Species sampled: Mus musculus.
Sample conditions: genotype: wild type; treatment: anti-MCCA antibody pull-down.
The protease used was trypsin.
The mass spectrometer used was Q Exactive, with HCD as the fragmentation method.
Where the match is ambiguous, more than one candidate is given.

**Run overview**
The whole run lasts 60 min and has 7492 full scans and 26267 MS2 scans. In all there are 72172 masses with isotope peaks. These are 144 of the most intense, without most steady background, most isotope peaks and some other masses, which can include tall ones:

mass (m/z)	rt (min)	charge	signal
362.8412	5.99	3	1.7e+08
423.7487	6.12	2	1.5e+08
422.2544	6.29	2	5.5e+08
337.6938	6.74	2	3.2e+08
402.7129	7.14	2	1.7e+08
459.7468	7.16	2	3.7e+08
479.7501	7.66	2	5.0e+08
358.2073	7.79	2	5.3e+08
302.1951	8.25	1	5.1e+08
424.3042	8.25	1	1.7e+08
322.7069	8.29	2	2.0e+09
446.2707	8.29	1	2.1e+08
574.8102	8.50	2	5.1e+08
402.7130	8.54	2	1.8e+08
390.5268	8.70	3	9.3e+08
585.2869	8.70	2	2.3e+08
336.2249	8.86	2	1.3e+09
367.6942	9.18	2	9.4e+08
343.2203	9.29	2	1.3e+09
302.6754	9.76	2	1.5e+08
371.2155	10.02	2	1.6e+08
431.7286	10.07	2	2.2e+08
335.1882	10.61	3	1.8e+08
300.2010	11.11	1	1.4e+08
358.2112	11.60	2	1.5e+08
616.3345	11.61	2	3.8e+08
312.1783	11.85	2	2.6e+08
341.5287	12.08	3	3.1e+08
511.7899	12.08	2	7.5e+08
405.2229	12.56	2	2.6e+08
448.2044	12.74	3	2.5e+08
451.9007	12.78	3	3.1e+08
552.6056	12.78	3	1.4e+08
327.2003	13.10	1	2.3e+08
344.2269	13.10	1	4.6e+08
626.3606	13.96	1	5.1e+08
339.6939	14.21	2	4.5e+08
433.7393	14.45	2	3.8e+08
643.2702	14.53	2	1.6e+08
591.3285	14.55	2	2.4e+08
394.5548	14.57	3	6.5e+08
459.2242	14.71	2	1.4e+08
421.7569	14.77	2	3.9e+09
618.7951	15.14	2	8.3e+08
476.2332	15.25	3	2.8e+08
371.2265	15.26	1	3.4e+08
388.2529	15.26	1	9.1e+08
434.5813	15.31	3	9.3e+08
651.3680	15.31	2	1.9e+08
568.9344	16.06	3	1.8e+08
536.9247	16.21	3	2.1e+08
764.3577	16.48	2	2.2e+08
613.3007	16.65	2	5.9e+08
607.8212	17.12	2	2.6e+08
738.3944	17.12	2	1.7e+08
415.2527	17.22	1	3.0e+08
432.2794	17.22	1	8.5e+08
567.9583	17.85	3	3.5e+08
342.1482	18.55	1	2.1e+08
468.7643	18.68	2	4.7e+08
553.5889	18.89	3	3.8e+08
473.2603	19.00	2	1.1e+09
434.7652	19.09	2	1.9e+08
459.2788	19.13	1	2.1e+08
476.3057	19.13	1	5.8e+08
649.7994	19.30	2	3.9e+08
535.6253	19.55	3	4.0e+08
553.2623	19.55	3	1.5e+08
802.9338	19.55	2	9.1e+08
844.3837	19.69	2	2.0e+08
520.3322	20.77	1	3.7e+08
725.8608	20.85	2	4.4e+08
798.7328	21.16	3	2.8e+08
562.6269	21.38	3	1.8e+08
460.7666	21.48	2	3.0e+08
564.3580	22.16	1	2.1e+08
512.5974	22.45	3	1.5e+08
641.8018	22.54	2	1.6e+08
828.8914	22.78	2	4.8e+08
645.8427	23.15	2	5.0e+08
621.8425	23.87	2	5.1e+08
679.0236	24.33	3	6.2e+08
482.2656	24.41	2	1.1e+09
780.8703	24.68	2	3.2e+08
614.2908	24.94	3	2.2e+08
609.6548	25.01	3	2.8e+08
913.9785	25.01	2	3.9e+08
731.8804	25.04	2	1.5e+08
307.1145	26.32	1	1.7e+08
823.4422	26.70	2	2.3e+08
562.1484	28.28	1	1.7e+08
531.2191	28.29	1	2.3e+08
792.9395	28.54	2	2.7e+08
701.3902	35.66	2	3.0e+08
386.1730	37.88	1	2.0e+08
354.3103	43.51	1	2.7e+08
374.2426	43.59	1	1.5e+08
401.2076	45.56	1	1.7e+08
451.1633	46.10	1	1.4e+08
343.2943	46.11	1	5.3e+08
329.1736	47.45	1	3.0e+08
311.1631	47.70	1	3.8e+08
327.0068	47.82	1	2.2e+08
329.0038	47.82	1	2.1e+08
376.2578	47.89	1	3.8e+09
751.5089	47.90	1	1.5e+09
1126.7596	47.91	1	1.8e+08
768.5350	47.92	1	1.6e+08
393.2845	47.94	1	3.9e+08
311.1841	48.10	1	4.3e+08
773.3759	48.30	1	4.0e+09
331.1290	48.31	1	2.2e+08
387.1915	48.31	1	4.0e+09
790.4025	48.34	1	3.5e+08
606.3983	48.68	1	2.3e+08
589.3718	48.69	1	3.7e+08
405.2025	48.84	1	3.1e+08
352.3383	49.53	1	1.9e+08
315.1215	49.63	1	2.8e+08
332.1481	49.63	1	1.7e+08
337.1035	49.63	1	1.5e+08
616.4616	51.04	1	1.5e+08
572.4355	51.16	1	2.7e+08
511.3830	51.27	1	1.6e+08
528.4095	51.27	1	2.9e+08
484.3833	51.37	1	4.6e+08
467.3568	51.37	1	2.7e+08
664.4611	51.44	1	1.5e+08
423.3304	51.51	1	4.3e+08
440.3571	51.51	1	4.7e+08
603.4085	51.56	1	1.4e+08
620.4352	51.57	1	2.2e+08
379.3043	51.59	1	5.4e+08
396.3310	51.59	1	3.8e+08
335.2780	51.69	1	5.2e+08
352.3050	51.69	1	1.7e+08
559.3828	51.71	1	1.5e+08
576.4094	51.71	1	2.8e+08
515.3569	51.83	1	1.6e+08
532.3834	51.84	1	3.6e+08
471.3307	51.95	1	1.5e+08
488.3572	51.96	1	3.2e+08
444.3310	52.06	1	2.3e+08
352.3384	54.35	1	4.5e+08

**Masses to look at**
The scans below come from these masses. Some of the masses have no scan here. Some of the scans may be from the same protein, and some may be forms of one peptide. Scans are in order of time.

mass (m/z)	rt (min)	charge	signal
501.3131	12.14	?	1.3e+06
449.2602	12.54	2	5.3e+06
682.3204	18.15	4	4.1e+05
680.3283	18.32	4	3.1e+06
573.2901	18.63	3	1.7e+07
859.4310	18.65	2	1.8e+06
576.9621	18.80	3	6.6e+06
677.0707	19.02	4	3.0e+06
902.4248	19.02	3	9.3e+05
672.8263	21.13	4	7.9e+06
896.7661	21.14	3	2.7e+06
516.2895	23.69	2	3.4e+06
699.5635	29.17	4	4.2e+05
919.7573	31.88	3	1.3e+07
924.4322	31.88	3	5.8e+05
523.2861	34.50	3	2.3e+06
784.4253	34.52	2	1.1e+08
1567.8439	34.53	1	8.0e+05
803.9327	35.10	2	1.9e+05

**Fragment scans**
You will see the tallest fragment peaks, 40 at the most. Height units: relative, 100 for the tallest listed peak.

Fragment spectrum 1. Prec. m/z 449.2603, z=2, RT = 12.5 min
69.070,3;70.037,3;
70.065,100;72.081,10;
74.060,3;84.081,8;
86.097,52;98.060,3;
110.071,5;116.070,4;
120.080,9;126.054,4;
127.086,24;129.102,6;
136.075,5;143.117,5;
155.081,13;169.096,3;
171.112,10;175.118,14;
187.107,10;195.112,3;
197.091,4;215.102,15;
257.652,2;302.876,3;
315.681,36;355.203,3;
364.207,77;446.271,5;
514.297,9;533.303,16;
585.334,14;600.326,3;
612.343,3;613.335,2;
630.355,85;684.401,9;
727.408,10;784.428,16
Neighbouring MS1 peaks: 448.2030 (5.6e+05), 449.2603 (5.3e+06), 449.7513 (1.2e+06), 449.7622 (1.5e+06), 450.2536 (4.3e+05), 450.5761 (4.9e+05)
Top hit: IGPPSSAIR
Confidence: near certain, 99%
Next best: -
Protein: Methylcrotonoyl-CoA carboxylase subunit alpha, mitochondrial (Mccc1, Q99MR8)
Assigned peaks: 70.065 is imm P; 86.097 is imm L/I; 127.086 is GP-CO internal; 143.117 is a2; 155.081 is GP internal; 171.112 is b2; 175.118 is y1; 195.112 is PP internal; 315.681 is y6++; 355.203 is y7-H2O++; 364.207 is y7++; 446.271 is y4; 533.303 is y5; 612.343 is y6-H2O; 630.355 is y6; 727.408 is y7; 784.428 is y8

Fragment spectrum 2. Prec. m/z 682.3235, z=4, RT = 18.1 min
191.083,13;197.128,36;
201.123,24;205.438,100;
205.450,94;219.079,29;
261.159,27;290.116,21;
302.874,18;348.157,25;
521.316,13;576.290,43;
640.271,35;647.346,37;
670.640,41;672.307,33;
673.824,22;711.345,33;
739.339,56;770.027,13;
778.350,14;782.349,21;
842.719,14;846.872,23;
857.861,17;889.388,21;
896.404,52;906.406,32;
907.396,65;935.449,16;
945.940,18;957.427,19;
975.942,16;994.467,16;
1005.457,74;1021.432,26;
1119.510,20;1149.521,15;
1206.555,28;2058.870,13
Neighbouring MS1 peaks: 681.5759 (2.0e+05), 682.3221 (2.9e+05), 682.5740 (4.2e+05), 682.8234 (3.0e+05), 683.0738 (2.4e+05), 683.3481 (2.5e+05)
Top hit: none found

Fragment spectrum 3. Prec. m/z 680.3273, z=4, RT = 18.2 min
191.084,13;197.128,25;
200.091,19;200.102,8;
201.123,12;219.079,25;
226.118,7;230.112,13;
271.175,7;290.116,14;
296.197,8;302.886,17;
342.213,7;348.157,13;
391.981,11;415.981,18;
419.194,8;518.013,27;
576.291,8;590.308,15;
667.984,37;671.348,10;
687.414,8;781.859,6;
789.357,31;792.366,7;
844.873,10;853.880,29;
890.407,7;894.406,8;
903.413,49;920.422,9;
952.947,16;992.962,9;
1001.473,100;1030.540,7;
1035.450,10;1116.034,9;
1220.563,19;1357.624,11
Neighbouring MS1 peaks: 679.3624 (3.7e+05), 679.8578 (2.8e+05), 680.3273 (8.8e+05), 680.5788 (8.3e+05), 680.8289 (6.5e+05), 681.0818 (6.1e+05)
Top hit: SIM[+15.9949]AAAGVPVVEGYHGKDQSDQC[+71.0371]LR
Confidence: likely, 70%
Next best: -
Protein: Methylcrotonoyl-CoA carboxylase subunit alpha, mitochondrial (Mccc1, Q99MR8), if the peptide is right
Assigned peaks: 191.084 is M[+15.9949]A-CO internal; 197.128 is VP internal; 200.102 is AAG internal; 201.123 is b2; 219.079 is M[+15.9949]A internal; 271.175 is y2-NH3; 290.116 is M[+15.9949]AA internal; 296.197 is VPV internal; 348.157 is b3; 419.194 is b4; 590.308 is y4; 667.984 is y17+++; 789.357 is y13++; 792.366 is y6; 844.873 is y14-H2O++; 853.880 is y14++; 894.406 is y15-H2O++; 903.413 is y15++; 920.422 is y7; 952.947 is y16++; 992.962 is y17-NH3++; 1001.473 is y17++; 1035.450 is y8; 1220.563 is y10; 1357.624 is y11

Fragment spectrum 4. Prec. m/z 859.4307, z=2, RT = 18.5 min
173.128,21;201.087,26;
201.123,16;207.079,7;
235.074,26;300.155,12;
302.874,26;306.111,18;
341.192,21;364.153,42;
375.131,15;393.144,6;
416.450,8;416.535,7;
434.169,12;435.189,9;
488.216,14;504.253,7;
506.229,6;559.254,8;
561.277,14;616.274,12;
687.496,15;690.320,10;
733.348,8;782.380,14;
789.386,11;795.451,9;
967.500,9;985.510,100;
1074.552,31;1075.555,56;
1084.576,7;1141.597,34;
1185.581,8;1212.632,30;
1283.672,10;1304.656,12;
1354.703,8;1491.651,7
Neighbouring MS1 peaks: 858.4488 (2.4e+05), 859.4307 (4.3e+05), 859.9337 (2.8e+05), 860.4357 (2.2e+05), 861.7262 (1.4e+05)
Top hit: SIM[+31.9898]AAAGVPVVEGYHGK
Confidence: very likely, 90%
Next best: -
Protein: Methylcrotonoyl-CoA carboxylase subunit alpha, mitochondrial (Mccc1, Q99MR8)
Assigned peaks: 173.128 is a2; 201.123 is b2; 207.079 is M[+31.9898]A-CO internal; 235.074 is M[+31.9898]A internal; 306.111 is M[+31.9898]AA internal; 341.192 is y3; 364.153 is b3; 435.189 is b4; 488.216 is b5-H2O; 504.253 is y4; 506.229 is b5; 559.254 is b6-H2O; 561.277 is y5; 616.274 is b7-H2O; 690.320 is y6; 733.348 is b8; 789.386 is y7; 967.500 is y9-H2O; 985.510 is y9; 1084.576 is y10; 1141.597 is y11; 1212.632 is y12; 1283.672 is y13; 1354.703 is y14

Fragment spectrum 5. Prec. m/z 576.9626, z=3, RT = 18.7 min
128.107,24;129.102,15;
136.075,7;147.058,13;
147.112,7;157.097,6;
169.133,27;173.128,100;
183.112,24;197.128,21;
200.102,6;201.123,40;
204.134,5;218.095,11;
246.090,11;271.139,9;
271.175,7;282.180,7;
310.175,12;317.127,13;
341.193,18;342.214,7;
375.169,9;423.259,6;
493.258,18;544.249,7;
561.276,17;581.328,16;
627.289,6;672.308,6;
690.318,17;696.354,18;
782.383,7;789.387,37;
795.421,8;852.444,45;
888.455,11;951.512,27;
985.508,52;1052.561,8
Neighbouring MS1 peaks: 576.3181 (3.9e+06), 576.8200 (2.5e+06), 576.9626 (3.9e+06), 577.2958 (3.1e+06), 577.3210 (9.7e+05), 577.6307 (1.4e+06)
Top hit: [+43.0058]-SIMAAAGVPVVEGYHGK
Confidence: long shot, 35%
Next best: -
Protein: Methylcrotonoyl-CoA carboxylase subunit alpha, mitochondrial (Mccc1, Q99MR8), if the peptide is right
Assigned peaks: 129.102 is y1-H2O; 136.075 is imm Y; 147.112 is y1; 200.102 is AAG internal; 204.134 is y2; 271.139 is AAAG internal; 341.193 is y3; 375.169 is b3; 493.258 is y9++; 544.249 is y5-NH3; 561.276 is y5; 627.289 is b7-H2O; 672.308 is y6-H2O; 690.318 is y6; 789.387 is y7; 888.455 is y8; 985.508 is y9

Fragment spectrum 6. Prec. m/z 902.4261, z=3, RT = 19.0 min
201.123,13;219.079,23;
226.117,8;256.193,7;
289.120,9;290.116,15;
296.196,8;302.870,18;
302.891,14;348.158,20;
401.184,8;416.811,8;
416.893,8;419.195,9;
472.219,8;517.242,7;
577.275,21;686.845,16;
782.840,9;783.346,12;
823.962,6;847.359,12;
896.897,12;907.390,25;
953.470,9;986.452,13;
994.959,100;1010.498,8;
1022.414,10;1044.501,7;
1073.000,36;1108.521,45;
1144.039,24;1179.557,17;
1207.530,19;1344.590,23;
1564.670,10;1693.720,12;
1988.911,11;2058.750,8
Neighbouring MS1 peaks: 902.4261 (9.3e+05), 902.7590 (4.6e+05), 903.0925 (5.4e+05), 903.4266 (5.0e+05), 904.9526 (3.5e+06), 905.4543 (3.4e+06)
Top hit: SIM[+15.9949]AAAGVPVVEGYHGKDQSDQ[+0.9840]C[+57.0215]LR
Confidence: very likely, 95%
Next best: -
Protein: Methylcrotonoyl-CoA carboxylase subunit alpha, mitochondrial (Mccc1, Q99MR8)
Assigned peaks: 201.123 is b2; 219.079 is M[+15.9949]A internal; 290.116 is M[+15.9949]AA internal; 296.196 is VPV internal; 348.158 is b3; 401.184 is b4-H2O; 419.195 is b4; 472.219 is b5-H2O; 577.275 is y4; 782.840 is y13++; 783.346 is y13++ isotope; 847.359 is y14++; 896.897 is y15++; 907.390 is y7; 986.452 is y17-NH3++; 994.959 is y17++; 1022.414 is y8; 1044.501 is y18++; 1073.000 is y19++; 1108.521 is y20++; 1144.039 is y21++; 1179.557 is y22++; 1207.530 is y10; 1344.590 is y11; 1564.670 is y13; 1693.720 is y14; 1988.911 is y17

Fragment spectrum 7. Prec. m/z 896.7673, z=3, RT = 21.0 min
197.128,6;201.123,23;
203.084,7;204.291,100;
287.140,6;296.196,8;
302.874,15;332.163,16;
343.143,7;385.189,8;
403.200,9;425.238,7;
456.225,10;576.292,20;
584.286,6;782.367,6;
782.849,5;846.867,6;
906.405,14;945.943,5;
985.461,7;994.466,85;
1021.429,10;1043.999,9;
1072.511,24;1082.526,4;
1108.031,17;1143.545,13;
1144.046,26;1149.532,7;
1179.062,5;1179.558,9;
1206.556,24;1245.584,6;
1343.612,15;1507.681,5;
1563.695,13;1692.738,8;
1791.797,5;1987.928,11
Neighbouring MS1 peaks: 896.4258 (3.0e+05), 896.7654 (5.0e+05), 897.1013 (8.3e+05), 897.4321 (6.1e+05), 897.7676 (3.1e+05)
Top hit: SIMAAAGVPVVEGYHGKDQSDQC[+57.0215]LR
Confidence: near certain, 99%
Next best: -
Protein: Methylcrotonoyl-CoA carboxylase subunit alpha, mitochondrial (Mccc1, Q99MR8)
Assigned peaks: 197.128 is VP internal; 201.123 is b2; 203.084 is MA internal; 296.196 is VPV internal; 332.163 is b3; 385.189 is b4-H2O; 403.200 is b4; 425.238 is PVVE internal; 456.225 is b5-H2O; 576.292 is y4; 584.286 is b7-H2O; 846.867 is y14++; 906.405 is y7; 945.943 is y16++; 985.461 is y17-H2O++; 994.466 is y17++; 1021.429 is y8; 1043.999 is y18++; 1072.511 is y19++; 1108.031 is y20++; 1143.545 is y21++; 1144.046 is y21++ isotope; 1149.532 is y9; 1179.062 is y22++; 1179.558 is y22++ isotope; 1206.556 is y10; 1343.612 is y11; 1563.695 is y13; 1692.738 is y14; 1791.797 is y15; 1987.928 is y17

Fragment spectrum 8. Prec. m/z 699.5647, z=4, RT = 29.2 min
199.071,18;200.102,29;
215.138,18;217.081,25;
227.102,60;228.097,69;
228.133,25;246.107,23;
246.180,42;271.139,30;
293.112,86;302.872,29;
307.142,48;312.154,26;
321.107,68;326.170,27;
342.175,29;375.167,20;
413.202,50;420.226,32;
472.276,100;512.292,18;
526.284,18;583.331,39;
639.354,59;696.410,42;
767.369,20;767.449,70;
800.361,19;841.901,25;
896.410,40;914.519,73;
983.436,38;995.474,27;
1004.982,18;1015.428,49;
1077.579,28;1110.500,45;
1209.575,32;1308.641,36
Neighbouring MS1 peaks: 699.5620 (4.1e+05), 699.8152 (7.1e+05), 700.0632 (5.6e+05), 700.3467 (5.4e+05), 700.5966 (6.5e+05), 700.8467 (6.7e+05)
Top hit: SSAAQAIHP[+15.9949]GYGFLSENMEFAELC[+57.0215]K with a sodium ion in place of a proton (+21.982 Da) (unlocalised)
Confidence: long shot, 30%
Next best: SSAAQAIHPGYGFLSENM[+15.9949]EFAELC[+57.0215]K, carrying a sodium ion in place of a proton (+21.982 Da) at an undetermined site, long shot, 10%
The peaks do not settle the modification site.
Protein: Methylcrotonoyl-CoA carboxylase subunit alpha, mitochondrial (Mccc1, Q99MR8), if the peptide is right
Assigned peaks under the best match: 228.097 is b3-H2O; 246.107 is b3; 307.142 is y2; 420.226 is y3; 767.369 is y6; 896.410 is y7; 1015.428 is y17++

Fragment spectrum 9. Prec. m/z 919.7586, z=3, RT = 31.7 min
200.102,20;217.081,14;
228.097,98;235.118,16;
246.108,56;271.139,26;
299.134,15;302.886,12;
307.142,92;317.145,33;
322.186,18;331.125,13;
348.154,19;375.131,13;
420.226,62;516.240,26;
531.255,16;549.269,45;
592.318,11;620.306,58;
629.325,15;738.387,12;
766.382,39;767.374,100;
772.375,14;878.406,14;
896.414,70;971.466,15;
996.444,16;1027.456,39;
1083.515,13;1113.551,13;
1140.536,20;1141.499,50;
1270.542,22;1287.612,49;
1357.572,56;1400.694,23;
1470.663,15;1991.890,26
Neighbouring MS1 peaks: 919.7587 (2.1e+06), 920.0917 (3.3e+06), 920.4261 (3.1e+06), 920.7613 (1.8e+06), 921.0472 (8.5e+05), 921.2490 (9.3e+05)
Top hit: SSAAQAIHPGYGFLSENMEFAELC[+57.0215]K
Confidence: near certain, 99%
Next best: -
Protein: Methylcrotonoyl-CoA carboxylase subunit alpha, mitochondrial (Mccc1, Q99MR8)
Assigned peaks: 200.102 is AQ internal; 217.081 is SE internal; 228.097 is b3-H2O; 235.118 is HP internal; 246.108 is b3; 271.139 is AAQ internal; 299.134 is b4-H2O; 307.142 is y2; 317.145 is b4; 322.186 is AIH internal; 331.125 is SEN internal; 348.154 is EFA internal; 375.131 is ENM internal; 420.226 is y3; 516.240 is b6; 531.255 is y4-H2O; 549.269 is y4; 620.306 is y5; 629.325 is b7; 738.387 is a8; 766.382 is b8; 767.374 is y6; 878.406 is y7-H2O; 896.414 is y7; 996.444 is y17++; 1027.456 is y8; 1083.515 is b11; 1140.536 is b12; 1141.499 is y9; 1270.542 is y10; 1287.612 is b13; 1357.572 is y11; 1400.694 is b14; 1470.663 is y12; 1991.890 is y17

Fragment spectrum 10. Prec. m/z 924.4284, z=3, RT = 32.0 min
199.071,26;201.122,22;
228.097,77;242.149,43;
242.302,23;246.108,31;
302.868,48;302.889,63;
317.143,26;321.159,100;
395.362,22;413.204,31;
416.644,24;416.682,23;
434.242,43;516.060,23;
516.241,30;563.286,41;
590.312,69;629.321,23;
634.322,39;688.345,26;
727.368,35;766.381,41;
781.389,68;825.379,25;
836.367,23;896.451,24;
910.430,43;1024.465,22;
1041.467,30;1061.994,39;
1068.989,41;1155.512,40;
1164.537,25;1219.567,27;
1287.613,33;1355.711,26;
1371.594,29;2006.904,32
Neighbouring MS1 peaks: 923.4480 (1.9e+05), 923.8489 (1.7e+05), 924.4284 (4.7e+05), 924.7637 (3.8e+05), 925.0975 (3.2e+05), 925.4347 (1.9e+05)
Against scan 9, this peptide measures about 14.01 Da heavier. Recurring here: that scan's b3, b4, b6, b7, b8 and b13. Moved by the same mass: that scan's y2 to 321.159, y3 to 434.242, y4 to 563.286, y5 to 634.322, y6 to 781.389.
Top hit: SSAAQAIHPGYGFLSENMEFAELC[+71.0371]K
Confidence: likely, 75%
Next best: -
Protein: Methylcrotonoyl-CoA carboxylase subunit alpha, mitochondrial (Mccc1, Q99MR8), if the peptide is right
Assigned peaks: 201.122 is LS internal; 228.097 is b3-H2O; 246.108 is b3; 317.143 is b4; 321.159 is y2; 434.242 is y3; 516.241 is b6; 563.286 is y4; 629.321 is b7; 634.322 is y5; 766.381 is b8; 781.389 is y6; 836.367 is y14-NH3++; 910.430 is y7; 1041.467 is y8; 1155.512 is y9; 1219.567 is y21-NH3++; 1287.613 is b13; 1371.594 is y11

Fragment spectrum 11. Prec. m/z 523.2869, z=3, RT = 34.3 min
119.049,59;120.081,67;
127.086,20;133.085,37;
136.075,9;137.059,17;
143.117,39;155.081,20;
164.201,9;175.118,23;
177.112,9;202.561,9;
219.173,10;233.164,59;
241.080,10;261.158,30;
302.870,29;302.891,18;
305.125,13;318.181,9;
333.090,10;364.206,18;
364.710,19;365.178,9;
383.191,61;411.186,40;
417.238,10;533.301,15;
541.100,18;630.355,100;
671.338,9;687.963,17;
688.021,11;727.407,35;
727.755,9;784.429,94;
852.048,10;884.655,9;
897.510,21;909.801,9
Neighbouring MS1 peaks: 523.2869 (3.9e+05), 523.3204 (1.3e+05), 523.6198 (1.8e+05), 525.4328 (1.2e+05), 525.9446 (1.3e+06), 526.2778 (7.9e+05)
Relative to scan 1, the neutral mass is about 670.33 Da heavier. The peaks in common include that scan's y1, y5, y6, y7 and y7++.
Top hit: [-17.0265]-QEGIIFIGPPSSAIR
Confidence: near certain, 99%
Next best: -
Protein: Methylcrotonoyl-CoA carboxylase subunit alpha, mitochondrial (Mccc1, Q99MR8)
Assigned peaks: 120.081 is imm F; 127.086 is GP-CO internal; 155.081 is GP internal; 175.118 is y1; 233.164 is IF-CO internal; 241.080 is b2; 261.158 is IF internal; 318.181 is FIG internal; 364.206 is y7++; 383.191 is a4; 411.186 is b4; 533.301 is y5; 630.355 is y6; 671.338 is b6; 727.407 is y7; 784.429 is precursor++; 897.510 is y9

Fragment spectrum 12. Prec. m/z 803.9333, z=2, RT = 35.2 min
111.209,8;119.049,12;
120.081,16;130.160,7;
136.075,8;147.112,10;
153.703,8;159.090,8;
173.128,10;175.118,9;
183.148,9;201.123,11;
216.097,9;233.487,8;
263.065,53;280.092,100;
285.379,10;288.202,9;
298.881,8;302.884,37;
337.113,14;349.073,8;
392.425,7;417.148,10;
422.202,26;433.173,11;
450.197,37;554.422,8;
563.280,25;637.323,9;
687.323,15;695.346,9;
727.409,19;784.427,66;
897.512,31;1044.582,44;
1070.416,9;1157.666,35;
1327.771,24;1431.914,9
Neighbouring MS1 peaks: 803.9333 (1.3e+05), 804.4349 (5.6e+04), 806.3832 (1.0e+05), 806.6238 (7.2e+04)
Against scan 11, this peptide measures about 39.01 Da heavier. Recurring here: that scan's y1, y7 and y9. Moved by the same mass: that scan's b2 to 280.092, b4 to 450.197.
Top hit: QEGIIFIGPPSSAIR with a sodium ion in place of a proton (+21.982 Da) (unlocalised)
Confidence: very likely, 90%
Next best: -
Protein: Methylcrotonoyl-CoA carboxylase subunit alpha, mitochondrial (Mccc1, Q99MR8)
Assigned peaks: 120.081 is imm F; 175.118 is y1; 263.065 is b2-NH3; 280.092 is b2; 288.202 is y2; 337.113 is b3; 422.202 is a4; 433.173 is b4-NH3; 450.197 is b4; 563.280 is b5; 727.409 is y7; 784.427 is y8; 897.512 is y9; 1044.582 is y10; 1157.666 is y11; 1327.771 is y13

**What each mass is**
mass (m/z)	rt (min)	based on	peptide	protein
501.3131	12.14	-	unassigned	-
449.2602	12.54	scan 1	IGPPSSAIR	Mccc1
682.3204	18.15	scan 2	unassigned	-
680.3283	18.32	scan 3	SIM[+15.9949]AAAGVPVVEGYHGKDQSDQC[+71.0371]LR (uncertain)	Mccc1, if the peptide is right
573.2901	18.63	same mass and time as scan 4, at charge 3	SIM[+31.9898]AAAGVPVVEGYHGK	Mccc1
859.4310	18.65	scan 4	SIM[+31.9898]AAAGVPVVEGYHGK	Mccc1
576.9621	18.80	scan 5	[+43.0058]-SIMAAAGVPVVEGYHGK (only a guess)	Mccc1, if the peptide is right
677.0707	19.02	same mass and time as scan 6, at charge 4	SIM[+15.9949]AAAGVPVVEGYHGKDQSDQ[+0.9840]C[+57.0215]LR	Mccc1
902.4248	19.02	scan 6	SIM[+15.9949]AAAGVPVVEGYHGKDQSDQ[+0.9840]C[+57.0215]LR	Mccc1
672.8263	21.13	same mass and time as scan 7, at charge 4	SIMAAAGVPVVEGYHGKDQSDQC[+57.0215]LR	Mccc1
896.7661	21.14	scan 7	SIMAAAGVPVVEGYHGKDQSDQC[+57.0215]LR	Mccc1
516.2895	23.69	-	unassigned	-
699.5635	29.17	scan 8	SSAAQAIHP[+15.9949]GYGFLSENMEFAELC[+57.0215]K with a sodium ion in place of a proton (+21.982 Da); the site is not settled (only a guess)	Mccc1, if the peptide is right
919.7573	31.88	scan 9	SSAAQAIHPGYGFLSENMEFAELC[+57.0215]K	Mccc1
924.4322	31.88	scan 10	SSAAQAIHPGYGFLSENMEFAELC[+71.0371]K (uncertain)	Mccc1, if the peptide is right
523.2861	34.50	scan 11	[-17.0265]-QEGIIFIGPPSSAIR	Mccc1
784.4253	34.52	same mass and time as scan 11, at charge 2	[-17.0265]-QEGIIFIGPPSSAIR	Mccc1
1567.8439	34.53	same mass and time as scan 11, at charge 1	[-17.0265]-QEGIIFIGPPSSAIR	Mccc1
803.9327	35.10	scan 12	QEGIIFIGPPSSAIR plus a sodium ion in place of a proton (+21.982 Da), site not determined	Mccc1

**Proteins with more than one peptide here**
- Scans 1, 4, 6, 7, 9, 11 and 12: 5 peptides of Methylcrotonoyl-CoA carboxylase subunit alpha, mitochondrial (Mccc1, Q99MR8). These scans cover residues 115-154 and 164-188 of its 717 residues. Scans 3, 5, 8 and 10 may belong here too.